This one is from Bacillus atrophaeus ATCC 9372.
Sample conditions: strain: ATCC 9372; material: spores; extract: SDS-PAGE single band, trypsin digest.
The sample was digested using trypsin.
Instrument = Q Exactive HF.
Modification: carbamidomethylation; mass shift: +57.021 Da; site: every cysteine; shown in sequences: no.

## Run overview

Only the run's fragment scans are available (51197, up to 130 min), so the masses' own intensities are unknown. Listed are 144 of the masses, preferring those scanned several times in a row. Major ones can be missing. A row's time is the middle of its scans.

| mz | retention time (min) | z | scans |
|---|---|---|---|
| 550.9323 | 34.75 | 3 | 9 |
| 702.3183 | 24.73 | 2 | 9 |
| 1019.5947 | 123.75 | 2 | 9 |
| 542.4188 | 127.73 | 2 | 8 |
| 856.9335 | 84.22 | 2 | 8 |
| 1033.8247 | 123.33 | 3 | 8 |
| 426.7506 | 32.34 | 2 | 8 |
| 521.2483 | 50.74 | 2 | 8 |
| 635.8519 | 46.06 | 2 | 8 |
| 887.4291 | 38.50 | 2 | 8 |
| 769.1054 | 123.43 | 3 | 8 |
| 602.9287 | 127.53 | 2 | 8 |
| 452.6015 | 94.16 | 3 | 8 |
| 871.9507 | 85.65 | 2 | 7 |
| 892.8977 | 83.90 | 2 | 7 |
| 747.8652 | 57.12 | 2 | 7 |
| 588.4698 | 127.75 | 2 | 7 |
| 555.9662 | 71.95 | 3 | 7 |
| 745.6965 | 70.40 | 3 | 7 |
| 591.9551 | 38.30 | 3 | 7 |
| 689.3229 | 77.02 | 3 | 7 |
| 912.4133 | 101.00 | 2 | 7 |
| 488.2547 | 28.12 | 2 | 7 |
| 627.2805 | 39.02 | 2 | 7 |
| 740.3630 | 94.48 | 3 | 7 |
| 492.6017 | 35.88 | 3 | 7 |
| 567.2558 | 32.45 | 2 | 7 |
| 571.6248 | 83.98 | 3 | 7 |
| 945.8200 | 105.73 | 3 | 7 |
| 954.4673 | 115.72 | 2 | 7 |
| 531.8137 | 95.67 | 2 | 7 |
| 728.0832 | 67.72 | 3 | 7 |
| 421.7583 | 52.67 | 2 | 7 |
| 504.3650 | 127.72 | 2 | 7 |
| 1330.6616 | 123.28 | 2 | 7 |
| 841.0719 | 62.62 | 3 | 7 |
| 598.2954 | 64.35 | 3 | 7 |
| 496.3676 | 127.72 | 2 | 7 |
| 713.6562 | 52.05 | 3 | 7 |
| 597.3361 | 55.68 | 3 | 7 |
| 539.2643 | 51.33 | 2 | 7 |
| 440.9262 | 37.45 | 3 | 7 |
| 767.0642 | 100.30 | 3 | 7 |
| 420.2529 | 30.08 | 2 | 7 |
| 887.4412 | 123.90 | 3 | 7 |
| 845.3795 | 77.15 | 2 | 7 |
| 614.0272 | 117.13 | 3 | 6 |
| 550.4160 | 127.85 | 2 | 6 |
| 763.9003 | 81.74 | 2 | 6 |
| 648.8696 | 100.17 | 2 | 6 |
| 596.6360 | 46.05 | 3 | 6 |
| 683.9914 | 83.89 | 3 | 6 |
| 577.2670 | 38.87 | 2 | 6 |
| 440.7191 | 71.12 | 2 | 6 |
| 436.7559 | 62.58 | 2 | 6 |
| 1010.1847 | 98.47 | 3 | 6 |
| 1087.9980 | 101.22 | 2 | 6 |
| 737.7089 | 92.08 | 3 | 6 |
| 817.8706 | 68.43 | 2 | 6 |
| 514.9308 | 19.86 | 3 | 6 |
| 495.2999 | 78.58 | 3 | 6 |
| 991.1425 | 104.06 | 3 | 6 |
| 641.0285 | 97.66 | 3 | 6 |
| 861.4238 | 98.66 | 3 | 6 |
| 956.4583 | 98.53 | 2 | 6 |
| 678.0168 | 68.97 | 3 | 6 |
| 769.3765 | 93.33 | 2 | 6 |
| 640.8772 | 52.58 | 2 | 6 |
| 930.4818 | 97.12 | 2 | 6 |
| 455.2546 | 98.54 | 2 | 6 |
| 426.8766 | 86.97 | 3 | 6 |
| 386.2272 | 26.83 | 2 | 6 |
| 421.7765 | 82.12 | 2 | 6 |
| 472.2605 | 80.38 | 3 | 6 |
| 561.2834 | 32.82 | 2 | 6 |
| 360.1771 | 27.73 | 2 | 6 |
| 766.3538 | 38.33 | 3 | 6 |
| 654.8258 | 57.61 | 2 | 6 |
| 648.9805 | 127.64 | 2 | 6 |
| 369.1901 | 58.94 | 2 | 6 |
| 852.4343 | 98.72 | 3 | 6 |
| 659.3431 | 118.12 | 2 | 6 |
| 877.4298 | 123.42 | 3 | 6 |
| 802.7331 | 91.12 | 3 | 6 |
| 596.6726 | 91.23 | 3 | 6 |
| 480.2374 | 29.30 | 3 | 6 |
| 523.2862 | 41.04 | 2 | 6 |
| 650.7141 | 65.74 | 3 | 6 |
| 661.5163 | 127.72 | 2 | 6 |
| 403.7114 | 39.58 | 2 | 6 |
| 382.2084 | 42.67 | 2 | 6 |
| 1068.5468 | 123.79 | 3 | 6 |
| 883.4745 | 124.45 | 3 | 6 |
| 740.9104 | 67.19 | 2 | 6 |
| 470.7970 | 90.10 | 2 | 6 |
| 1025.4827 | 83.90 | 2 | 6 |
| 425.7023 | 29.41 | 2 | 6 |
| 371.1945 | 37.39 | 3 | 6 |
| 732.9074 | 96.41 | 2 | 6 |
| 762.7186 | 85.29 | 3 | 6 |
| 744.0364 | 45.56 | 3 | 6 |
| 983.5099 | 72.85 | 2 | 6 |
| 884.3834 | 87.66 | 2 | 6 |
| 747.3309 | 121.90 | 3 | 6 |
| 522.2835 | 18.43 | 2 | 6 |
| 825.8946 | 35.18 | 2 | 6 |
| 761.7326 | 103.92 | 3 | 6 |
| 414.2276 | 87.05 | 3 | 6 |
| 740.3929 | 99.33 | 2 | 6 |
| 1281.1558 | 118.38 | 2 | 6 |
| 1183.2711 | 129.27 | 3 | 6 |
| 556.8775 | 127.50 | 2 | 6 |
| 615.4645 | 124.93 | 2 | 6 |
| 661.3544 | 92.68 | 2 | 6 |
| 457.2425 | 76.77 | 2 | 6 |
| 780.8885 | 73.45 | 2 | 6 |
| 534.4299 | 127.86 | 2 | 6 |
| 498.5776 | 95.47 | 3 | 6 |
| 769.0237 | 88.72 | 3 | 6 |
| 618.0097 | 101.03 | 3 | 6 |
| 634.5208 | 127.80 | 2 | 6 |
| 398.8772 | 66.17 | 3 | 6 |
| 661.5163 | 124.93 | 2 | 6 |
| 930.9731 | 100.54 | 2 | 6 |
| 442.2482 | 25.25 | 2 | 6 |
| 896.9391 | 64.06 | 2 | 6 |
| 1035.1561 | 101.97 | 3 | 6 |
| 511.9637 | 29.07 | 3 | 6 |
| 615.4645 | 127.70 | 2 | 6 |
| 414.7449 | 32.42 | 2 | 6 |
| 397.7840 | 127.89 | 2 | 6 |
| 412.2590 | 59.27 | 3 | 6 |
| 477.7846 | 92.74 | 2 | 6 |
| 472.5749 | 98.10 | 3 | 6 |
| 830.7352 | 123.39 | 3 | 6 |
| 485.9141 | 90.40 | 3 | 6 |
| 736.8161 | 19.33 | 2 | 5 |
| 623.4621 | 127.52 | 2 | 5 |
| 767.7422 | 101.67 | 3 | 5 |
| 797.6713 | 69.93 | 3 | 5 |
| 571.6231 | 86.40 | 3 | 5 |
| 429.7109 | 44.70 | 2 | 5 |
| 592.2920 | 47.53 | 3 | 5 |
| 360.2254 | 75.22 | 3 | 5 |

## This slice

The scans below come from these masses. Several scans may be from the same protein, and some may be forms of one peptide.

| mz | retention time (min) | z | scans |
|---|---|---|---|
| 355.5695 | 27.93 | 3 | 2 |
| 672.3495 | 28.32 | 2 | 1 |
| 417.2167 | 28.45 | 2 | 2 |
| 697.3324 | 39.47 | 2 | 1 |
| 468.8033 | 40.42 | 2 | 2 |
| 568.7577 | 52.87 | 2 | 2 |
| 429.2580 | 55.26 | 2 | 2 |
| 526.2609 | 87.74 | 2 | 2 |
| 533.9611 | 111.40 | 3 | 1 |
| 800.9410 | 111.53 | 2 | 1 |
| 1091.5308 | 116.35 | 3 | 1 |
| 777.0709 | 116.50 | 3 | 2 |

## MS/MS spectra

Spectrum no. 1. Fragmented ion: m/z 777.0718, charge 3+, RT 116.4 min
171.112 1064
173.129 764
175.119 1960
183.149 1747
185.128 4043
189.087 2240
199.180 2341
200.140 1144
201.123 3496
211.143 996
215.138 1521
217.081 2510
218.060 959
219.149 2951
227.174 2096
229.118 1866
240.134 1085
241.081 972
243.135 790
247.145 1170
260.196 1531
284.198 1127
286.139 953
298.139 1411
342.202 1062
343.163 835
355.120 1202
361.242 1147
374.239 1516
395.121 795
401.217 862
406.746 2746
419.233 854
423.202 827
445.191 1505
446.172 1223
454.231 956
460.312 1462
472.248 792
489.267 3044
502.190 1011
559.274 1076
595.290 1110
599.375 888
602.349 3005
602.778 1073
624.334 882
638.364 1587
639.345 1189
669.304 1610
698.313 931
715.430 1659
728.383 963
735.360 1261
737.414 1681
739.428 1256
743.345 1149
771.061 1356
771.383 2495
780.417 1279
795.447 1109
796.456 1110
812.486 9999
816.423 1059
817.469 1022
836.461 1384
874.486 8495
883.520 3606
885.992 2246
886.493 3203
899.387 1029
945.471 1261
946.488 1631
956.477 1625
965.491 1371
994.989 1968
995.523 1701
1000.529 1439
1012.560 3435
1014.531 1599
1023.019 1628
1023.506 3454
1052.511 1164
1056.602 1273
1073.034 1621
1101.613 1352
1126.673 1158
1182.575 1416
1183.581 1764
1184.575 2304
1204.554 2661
Plausible peptides:
- IAVGPEAVGCIDIEAPIIDNLK, carrying a sodium ion in place of a proton (+21.982 Da) at an undetermined site | 0.90
From: Fructose-1,6-bisphosphatase (glpX, A0ABM5M2E3)
Marked peaks:
| m/z | ion |
|---|---|
| 260.196 | y2 |
| 374.239 | y3 |
| 489.267 | y4 |
| 602.349 | y5 |
| 715.430 | y6 |
| 812.486 | y7 |
| 406.746 | y7++ |
| 883.520 | y8 |
| 1012.560 | y9 |
| 994.989 | y18++ |
| 1023.506 | y19++ |
| 1073.034 | y20++ |
| 185.128 | b2 |
| 284.198 | b3 |
| 737.414 | b8 |
| 1204.554 | b12 |
| 795.447 | y7-NH3 |
| 995.523 | y9-NH3 |
| 771.061 | precursor-H2O+++ |
| 298.139 | int PEA |
| 342.202 | int IID |
| 343.163 | int IDN |
| 454.231 | int PEAVG |
| 796.456 | y7-NH3 13C |

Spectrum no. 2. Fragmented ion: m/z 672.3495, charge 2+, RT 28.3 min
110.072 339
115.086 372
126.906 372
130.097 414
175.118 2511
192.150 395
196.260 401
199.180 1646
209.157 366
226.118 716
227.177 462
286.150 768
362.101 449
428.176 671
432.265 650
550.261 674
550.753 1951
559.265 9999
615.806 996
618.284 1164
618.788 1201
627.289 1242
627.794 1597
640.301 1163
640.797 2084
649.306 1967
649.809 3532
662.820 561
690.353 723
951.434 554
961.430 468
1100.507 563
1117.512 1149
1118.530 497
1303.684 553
Plausible peptides:
- LLPQSDEERTR | 0.99
From: Fructose-1,6-bisphosphatase (glpX, A0ABM5M2E3)
Marked peaks:
| m/z | ion |
|---|---|
| 175.118 | y1 |
| 432.265 | y3 |
| 690.353 | y5 |
| 1117.512 | y9 |
| 559.265 | y9++ |
| 615.806 | y10++ |
| 227.177 | b2 |
| 1100.507 | y9-NH3 |
| 550.261 | y9-H2O++ |
| 550.753 | y9-NH3++ |
| 199.180 | a2 |
| 226.118 | int PQ |
| 286.150 | int ER |
| 428.176 | int PQSD |

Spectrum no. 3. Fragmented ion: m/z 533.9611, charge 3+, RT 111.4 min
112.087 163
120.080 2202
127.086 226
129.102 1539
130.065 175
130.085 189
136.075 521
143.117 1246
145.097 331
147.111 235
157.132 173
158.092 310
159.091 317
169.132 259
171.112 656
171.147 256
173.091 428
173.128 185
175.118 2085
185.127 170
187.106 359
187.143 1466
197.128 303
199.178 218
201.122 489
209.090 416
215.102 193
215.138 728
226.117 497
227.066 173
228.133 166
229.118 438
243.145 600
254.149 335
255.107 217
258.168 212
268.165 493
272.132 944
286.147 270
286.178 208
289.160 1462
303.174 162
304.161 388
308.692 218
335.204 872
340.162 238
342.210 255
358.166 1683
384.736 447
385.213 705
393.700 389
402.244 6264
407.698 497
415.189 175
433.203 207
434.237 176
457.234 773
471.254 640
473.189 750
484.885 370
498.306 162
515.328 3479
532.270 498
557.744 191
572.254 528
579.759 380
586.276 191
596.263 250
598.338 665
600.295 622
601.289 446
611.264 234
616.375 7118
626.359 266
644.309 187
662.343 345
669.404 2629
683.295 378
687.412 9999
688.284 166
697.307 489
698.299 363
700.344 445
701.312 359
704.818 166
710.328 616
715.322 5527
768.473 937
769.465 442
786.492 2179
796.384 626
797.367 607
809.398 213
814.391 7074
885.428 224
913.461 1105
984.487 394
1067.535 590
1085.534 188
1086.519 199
Plausible peptides:
- NKDIEDVVATILNR | 0.98
From: Fructose-1,6-bisphosphatase (glpX, A0ABM5M2E3)
Marked peaks:
| m/z | ion |
|---|---|
| 175.118 | y1 |
| 289.160 | y2 |
| 402.244 | y3 |
| 515.328 | y4 |
| 258.168 | y4++ |
| 616.375 | y5 |
| 308.692 | y5++ |
| 687.412 | y6 |
| 243.145 | b2 |
| 358.166 | b3 |
| 471.254 | b4 |
| 600.295 | b5 |
| 715.322 | b6 |
| 814.391 | b7 |
| 407.698 | b7++ |
| 913.461 | b8 |
| 457.234 | b8++ |
| 984.487 | b9 |
| 1085.534 | b10 |
| 158.092 | y1-NH3 |
| 272.132 | y2-NH3 |
| 498.306 | y4-NH3 |
| 669.404 | y6-H2O |
| 335.204 | y6-H2O++ |
| 768.473 | y7-H2O |
| 384.736 | y7-H2O++ |
| 226.117 | b2-NH3 |
| 340.162 | b3-H2O |
| 697.307 | b6-H2O |
| 698.299 | b6-NH3 |
| 796.384 | b7-H2O |
| 797.367 | b7-NH3 |
| 1067.535 | b10-H2O |
| 143.117 | int VA-CO |
| 145.097 | int AT-CO |
| 171.112 | int VA |
| 173.091 | int AT |
| 187.106 | int DV-CO |
| 187.143 | int TI-CO |
| 197.128 | int TI-H2O |
| 201.122 | int DI-CO |
| 215.102 | int DV |
| 215.138 | int TI |
| 228.133 | int LN |
| 229.118 | int DI |
| 473.189 | int DIED |
| 112.087 | immonium R-NH3 |

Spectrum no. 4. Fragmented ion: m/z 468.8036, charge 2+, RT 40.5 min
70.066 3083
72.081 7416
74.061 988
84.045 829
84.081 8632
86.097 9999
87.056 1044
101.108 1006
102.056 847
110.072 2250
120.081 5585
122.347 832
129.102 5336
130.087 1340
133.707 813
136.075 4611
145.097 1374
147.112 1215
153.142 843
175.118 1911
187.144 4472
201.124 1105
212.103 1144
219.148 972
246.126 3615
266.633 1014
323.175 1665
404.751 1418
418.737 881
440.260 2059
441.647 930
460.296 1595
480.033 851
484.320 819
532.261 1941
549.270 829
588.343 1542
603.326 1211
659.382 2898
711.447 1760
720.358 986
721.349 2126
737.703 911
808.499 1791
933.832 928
Plausible peptides:
- KPNLVIRP | 0.90
From: Fructose-1,6-bisphosphatase (glpX, A0ABM5M2E3)
Marked peaks:
| m/z | ion |
|---|---|
| 484.320 | y4 |
| 711.447 | y6 |
| 808.499 | y7 |
| 404.751 | y7++ |
| 323.175 | b3-NH3 |
| 101.108 | a1 |
| 460.296 | precursor-NH3++ |
| 70.066 | immonium P |
| 72.081 | immonium V |
| 84.081 | immonium K-NH3 |
| 86.097 | immonium L/I |
| 87.056 | immonium N |

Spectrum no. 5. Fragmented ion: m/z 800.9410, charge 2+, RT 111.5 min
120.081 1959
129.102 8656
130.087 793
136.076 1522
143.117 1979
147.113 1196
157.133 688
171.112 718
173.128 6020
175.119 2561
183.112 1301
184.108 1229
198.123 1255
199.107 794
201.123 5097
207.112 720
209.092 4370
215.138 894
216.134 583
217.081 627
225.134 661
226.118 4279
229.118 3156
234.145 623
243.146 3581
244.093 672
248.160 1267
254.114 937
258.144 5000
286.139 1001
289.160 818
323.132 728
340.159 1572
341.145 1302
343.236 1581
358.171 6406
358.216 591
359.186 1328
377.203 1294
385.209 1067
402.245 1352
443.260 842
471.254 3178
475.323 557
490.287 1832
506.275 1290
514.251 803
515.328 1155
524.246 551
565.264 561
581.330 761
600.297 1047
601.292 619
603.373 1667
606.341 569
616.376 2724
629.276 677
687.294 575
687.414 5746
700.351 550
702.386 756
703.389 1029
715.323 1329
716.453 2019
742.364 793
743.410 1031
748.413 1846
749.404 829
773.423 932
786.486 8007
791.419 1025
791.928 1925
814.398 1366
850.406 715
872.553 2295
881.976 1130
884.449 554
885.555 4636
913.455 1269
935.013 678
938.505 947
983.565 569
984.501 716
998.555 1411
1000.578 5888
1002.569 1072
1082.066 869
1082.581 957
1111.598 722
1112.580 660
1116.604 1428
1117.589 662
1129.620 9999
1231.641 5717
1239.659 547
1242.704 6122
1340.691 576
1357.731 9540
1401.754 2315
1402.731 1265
Plausible peptides:
- NKDIEDVVATILNR isolated at M+1 | 0.99
From: Fructose-1,6-bisphosphatase (glpX, A0ABM5M2E3)
Marked peaks:
| m/z | ion |
|---|---|
| 175.119 | y1 |
| 289.160 | y2 |
| 402.245 | y3 |
| 515.328 | y4 |
| 616.376 | y5 |
| 687.414 | y6 |
| 786.486 | y7 |
| 885.555 | y8 |
| 1000.578 | y9 |
| 1129.620 | y10 |
| 1242.704 | y11 |
| 1357.731 | y12 |
| 743.410 | y13++ |
| 243.146 | b2 |
| 358.171 | b3 |
| 471.254 | b4 |
| 600.297 | b5 |
| 715.323 | b6 |
| 814.398 | b7 |
| 913.455 | b8 |
| 984.501 | b9 |
| 983.565 | y9-NH3 |
| 1111.598 | y10-H2O |
| 1112.580 | y10-NH3 |
| 1340.691 | y12-NH3 |
| 225.134 | b2-H2O |
| 226.118 | b2-NH3 |
| 340.159 | b3-H2O |
| 341.145 | b3-NH3 |
| 443.260 | a4 |
| 791.419 | precursor-H2O++ |
| 791.928 | precursor-NH3++ |
| 143.117 | int VA-CO |
| 171.112 | int VA |
| 201.123 | int DI-CO |
| 215.138 | int TI |
| 229.118 | int DI |
| 385.209 | int DVVA |

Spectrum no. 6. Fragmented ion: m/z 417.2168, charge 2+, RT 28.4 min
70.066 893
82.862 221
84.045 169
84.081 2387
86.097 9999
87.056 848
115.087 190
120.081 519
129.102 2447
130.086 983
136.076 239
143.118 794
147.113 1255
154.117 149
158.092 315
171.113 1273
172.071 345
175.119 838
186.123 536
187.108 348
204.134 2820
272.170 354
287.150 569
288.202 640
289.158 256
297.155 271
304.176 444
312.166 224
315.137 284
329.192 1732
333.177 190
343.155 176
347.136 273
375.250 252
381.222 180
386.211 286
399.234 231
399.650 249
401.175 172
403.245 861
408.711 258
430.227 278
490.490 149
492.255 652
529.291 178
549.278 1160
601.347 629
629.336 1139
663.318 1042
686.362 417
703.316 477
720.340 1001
Plausible peptides:
- LGNGYGPR | 0.99
From: Fructose-1,6-bisphosphatase (glpX, A0ABM5M2E3)
Marked peaks:
| m/z | ion |
|---|---|
| 175.119 | y1 |
| 272.170 | y2 |
| 329.192 | y3 |
| 492.255 | y4 |
| 549.278 | y5 |
| 663.318 | y6 |
| 720.340 | y7 |
| 171.113 | b2 |
| 158.092 | y1-NH3 |
| 312.166 | y3-NH3 |
| 703.316 | y7-NH3 |
| 143.118 | a2 |
| 172.071 | int GN |
| 70.066 | immonium P |
| 86.097 | immonium L/I |
| 87.056 | immonium N |
| 136.076 | immonium Y |
Probable second peptide in the scan: FRVPEGK [z=2] - y1 147.113, y2 204.134, b2 304.176, y3 333.177, b3 403.245, y4 430.227, b5 629.336, b6 686.362

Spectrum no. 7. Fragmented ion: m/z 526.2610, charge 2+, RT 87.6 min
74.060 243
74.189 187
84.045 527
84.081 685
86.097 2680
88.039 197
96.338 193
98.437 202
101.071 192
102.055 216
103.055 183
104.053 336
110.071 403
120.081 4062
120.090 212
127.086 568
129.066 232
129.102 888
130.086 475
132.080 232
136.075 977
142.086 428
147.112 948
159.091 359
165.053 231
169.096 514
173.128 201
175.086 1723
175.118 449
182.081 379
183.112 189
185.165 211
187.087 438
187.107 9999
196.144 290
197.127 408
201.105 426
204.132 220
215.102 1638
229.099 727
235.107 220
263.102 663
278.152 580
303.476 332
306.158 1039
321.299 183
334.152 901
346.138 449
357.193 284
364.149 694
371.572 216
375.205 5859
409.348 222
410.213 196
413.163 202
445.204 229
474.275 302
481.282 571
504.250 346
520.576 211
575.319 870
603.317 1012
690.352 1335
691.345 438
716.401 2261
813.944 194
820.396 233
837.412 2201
Plausible peptides:
- DVFDTVPMK | 0.99
From: Fructose-1,6-bisphosphatase (glpX, A0ABM5M2E3)
Marked peaks:
| m/z | ion |
|---|---|
| 147.112 | y1 |
| 278.152 | y2 |
| 375.205 | y3 |
| 474.275 | y4 |
| 575.319 | y5 |
| 690.352 | y6 |
| 837.412 | y7 |
| 215.102 | b2 |
| 129.102 | y1-H2O |
| 130.086 | y1-NH3 |
| 357.193 | y3-H2O |
| 820.396 | y7-NH3 |
| 88.039 | a1 |
| 187.107 | a2 |
| 197.127 | int VP |
| 201.105 | int PM-CO |
| 229.099 | int PM |
| 235.107 | int FD-CO |
| 263.102 | int FD |
| 346.138 | int FDT-H2O |
| 364.149 | int FDT |
| 74.060 | immonium T |
| 84.081 | immonium K-NH3 |
| 104.053 | immonium M |
| 120.081 | immonium F |

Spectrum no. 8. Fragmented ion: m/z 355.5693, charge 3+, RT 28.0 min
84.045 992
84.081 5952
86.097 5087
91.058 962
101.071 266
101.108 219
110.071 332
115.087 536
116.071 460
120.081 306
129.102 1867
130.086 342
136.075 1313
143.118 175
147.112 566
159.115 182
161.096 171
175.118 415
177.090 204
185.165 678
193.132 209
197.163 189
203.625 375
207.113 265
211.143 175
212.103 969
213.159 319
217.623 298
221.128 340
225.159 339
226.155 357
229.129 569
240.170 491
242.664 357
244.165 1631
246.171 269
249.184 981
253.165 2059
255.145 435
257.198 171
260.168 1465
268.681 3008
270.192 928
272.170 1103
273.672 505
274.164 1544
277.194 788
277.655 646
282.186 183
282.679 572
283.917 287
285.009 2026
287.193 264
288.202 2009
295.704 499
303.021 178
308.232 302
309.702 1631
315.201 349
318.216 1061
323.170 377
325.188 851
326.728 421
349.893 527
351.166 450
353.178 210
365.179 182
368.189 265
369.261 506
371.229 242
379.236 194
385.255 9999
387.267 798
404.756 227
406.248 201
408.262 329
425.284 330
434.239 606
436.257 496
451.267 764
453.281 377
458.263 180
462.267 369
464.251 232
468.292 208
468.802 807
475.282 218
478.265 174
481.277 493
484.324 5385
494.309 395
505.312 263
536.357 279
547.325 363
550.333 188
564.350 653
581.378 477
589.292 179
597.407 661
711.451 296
Relative to scan 4, the neutral mass is about 128.09 Da heavier. Shared peaks include that scan's y4, y6 and y7++.
Plausible peptides:
- KKPNLVIRP | 0.99
From: Fructose-1,6-bisphosphatase (glpX, A0ABM5M2E3)
Marked peaks:
| m/z | ion |
|---|---|
| 116.071 | y1 |
| 272.170 | y2 |
| 385.255 | y3 |
| 193.132 | y3++ |
| 484.324 | y4 |
| 242.664 | y4++ |
| 597.407 | y5 |
| 711.451 | y6 |
| 404.756 | y7++ |
| 468.802 | y8++ |
| 257.198 | b2 |
| 129.102 | b2++ |
| 468.292 | b4 |
| 581.378 | b5 |
| 255.145 | y2-NH3 |
| 240.170 | b2-NH3 |
| 451.267 | b4-NH3 |
| 564.350 | b5-NH3 |
| 282.186 | b5-H2O++ |
| 282.679 | b5-NH3++ |
| 101.108 | a1 |
| 349.893 | precursor-NH3+++ |
| 325.188 | int PNL |
| 369.261 | int VIR |
| 453.281 | int KPNL |
| 84.081 | immonium K-NH3 |
| 86.097 | immonium L/I |
Probable second peptide in the scan: KELSQYAPK [z=3] - y1 147.112, y2 244.165, y3 315.201, b3 371.229, b4 458.263, y4 478.265

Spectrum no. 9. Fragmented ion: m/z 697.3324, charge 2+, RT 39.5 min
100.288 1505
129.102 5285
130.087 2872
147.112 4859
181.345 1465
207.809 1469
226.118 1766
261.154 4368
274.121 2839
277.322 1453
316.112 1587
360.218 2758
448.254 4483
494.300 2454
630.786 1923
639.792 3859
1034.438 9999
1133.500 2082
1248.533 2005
Plausible peptides:
- TRCEAMGLDVNK | 0.90
From: Fructose-1,6-bisphosphatase (glpX, A0ABM5M2E3)
Marked peaks:
| m/z | ion |
|---|---|
| 147.112 | y1 |
| 261.154 | y2 |
| 360.218 | y3 |
| 1034.438 | b9 |
| 1133.500 | b10 |
| 129.102 | y1-H2O |
| 130.087 | y1-NH3 |

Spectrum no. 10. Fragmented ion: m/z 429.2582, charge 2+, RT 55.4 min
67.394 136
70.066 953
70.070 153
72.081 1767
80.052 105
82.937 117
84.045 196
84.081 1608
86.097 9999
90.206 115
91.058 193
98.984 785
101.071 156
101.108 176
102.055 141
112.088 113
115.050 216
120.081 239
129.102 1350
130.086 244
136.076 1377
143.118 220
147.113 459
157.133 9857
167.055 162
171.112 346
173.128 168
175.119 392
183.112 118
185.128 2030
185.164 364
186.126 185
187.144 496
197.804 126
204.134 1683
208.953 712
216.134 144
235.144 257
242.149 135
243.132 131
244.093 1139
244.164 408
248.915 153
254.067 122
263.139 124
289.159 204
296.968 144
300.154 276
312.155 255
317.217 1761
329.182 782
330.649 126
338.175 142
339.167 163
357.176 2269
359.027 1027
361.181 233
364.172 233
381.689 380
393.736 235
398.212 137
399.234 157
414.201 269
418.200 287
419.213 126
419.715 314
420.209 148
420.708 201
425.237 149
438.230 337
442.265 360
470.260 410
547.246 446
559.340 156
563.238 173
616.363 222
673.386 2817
Plausible peptides:
- ALGGEIIGK | 0.99
From: Fructose-1,6-bisphosphatase (glpX, A0ABM5M2E3)
Marked peaks:
| m/z | ion |
|---|---|
| 147.113 | y1 |
| 204.134 | y2 |
| 317.217 | y3 |
| 559.340 | y5 |
| 616.363 | y6 |
| 673.386 | y7 |
| 393.736 | y8++ |
| 185.128 | b2 |
| 242.149 | b3 |
| 129.102 | y1-H2O |
| 130.086 | y1-NH3 |
| 157.133 | a2 |
| 115.050 | int GG |
| 143.118 | int LG-CO |
| 171.112 | int LG |
| 243.132 | int EI |
| 244.093 | int GGE |
| 300.154 | int GEI |
| 357.176 | int LGGE |
| 84.045 | immonium E-H2O |
| 84.081 | immonium K-NH3 |
| 86.097 | immonium L/I |
| 101.108 | immonium K |
| 102.055 | immonium E |

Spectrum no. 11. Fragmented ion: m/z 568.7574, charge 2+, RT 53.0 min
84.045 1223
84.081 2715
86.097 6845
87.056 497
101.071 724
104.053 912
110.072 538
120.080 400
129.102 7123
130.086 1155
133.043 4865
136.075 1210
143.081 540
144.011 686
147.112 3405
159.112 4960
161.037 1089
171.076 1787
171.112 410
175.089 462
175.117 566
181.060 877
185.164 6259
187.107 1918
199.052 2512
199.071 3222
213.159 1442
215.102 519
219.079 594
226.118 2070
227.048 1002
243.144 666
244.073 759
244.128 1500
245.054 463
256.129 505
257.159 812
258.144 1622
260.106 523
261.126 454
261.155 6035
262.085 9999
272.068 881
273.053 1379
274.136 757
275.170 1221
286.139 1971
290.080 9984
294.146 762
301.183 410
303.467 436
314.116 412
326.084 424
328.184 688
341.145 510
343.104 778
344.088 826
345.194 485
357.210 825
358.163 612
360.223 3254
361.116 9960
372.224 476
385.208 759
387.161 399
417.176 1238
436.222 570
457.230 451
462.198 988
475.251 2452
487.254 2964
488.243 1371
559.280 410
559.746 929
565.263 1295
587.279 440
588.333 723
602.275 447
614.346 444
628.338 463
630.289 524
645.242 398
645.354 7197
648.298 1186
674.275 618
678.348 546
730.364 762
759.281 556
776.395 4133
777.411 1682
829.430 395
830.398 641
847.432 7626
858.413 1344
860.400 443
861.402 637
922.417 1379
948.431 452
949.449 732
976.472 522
Compared with scan 9, the neutral mass is about 257.15 Da lighter. The peaks in common include that scan's y1, y2 and y3.
Plausible peptides:
- CEAMGLDVNK | 0.99
From: Fructose-1,6-bisphosphatase (glpX, A0ABM5M2E3)
Marked peaks:
| m/z | ion |
|---|---|
| 147.112 | y1 |
| 261.155 | y2 |
| 360.223 | y3 |
| 475.251 | y4 |
| 588.333 | y5 |
| 645.354 | y6 |
| 776.395 | y7 |
| 847.432 | y8 |
| 976.472 | y9 |
| 290.080 | b2 |
| 361.116 | b3 |
| 129.102 | y1-H2O |
| 130.086 | y1-NH3 |
| 243.144 | y2-H2O |
| 244.128 | y2-NH3 |
| 830.398 | y8-NH3 |
| 272.068 | b2-H2O |
| 343.104 | b3-H2O |
| 759.281 | b7-H2O |
| 133.043 | a1 |
| 262.085 | a2 |
| 559.746 | precursor-H2O++ |
| 171.112 | int GL |
| 187.107 | int DV-CO |
| 215.102 | int DV |
| 260.106 | int AMG |
| 286.139 | int GLD |
| 385.208 | int GLDV |
| 417.176 | int MGLD |
| 84.045 | immonium E-H2O |
| 84.081 | immonium K-NH3 |
| 86.097 | immonium L/I |
| 87.056 | immonium N |
| 104.053 | immonium M |
Probable second peptide in the scan: VIDEIEAAM[Oxidation]K [z=2] - b2 213.159, y2 294.146, b3 328.184, y4 436.222, b4 457.230, y5 565.263, y6 678.348, y8 922.417

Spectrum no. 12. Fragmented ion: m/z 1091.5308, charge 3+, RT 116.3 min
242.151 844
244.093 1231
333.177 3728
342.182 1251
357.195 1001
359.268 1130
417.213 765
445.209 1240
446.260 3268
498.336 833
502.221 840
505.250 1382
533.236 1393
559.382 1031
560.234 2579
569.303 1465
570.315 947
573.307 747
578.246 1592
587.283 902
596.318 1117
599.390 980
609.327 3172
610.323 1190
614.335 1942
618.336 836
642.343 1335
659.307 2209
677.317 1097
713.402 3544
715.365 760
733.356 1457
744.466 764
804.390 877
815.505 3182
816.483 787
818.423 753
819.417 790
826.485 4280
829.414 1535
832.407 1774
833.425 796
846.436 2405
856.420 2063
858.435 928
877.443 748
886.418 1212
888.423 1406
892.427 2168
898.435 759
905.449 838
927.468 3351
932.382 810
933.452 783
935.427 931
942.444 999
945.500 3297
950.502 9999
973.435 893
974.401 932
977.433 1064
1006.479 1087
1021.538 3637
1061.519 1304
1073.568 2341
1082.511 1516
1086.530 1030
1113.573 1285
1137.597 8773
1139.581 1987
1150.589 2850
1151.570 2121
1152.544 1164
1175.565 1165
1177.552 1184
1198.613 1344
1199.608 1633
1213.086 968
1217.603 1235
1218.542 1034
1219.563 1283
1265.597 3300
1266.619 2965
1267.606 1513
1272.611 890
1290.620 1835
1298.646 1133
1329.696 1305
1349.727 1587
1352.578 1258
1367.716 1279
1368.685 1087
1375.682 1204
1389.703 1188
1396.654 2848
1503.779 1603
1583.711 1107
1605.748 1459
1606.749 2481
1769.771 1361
Plausible peptides:
- DVFDTVPMKGTVVIGEGEMDEAPMLYIGEK isolated at M+2 | 0.90
From: Fructose-1,6-bisphosphatase (glpX, A0ABM5M2E3)
Marked peaks:
| m/z | ion |
|---|---|
| 333.177 | y3 |
| 446.260 | y4 |
| 609.327 | y5 |
| 950.502 | y8 |
| 1021.538 | y9 |
| 1150.589 | y10 |
| 1265.597 | y11 |
| 1396.654 | y12 |
| 578.246 | b5 |
| 677.317 | b6 |
| 1290.620 | b12 |
| 1389.703 | b13 |
| 1082.511 | y20-NH3++ |
| 560.234 | b5-H2O |
| 659.307 | b6-H2O |
| 587.283 | b11-H2O++ |
| 1272.611 | b12-H2O |
| 1152.544 | b22-NH3++ |
| 244.093 | int GEG |
| 342.182 | int PML |
| 357.195 | int PMK |
| 505.250 | int PMLY |
| 614.335 | int PMKGTV |
| 618.336 | int PMLYI |

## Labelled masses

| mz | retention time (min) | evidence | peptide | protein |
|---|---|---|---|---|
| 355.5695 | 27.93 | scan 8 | KKPNLVIRP | glpX |
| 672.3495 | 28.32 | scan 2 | LLPQSDEERTR | glpX |
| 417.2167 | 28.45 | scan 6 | LGNGYGPR | glpX |
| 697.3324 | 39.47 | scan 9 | TRCEAMGLDVNK | glpX |
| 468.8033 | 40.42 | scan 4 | KPNLVIRP | glpX |
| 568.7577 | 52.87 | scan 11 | CEAMGLDVNK | glpX |
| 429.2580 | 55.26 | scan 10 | ALGGEIIGK | glpX |
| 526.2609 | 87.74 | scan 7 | DVFDTVPMK | glpX |
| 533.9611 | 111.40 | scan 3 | NKDIEDVVATILNR | glpX |
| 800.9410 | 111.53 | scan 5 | NKDIEDVVATILNR isolated at M+1 | glpX |
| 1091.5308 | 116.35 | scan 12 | DVFDTVPMKGTVVIGEGEMDEAPMLYIGEK isolated at M+2 | glpX |
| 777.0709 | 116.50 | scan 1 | IAVGPEAVGCIDIEAPIIDNLK, carrying a sodium ion in place of a proton (+21.982 Da) at an undetermined site | glpX |

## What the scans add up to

- Scans 1, 2, 3, 4, 5, 6, 7, 8, 9, 10, 11 and 12: 11 peptides of Fructose-1,6-bisphosphatase (glpX, A0ABM5M2E3). These scans cover residues 42-79, 123-144, 151-164, 223-252 and 313-321 of its 321 residues.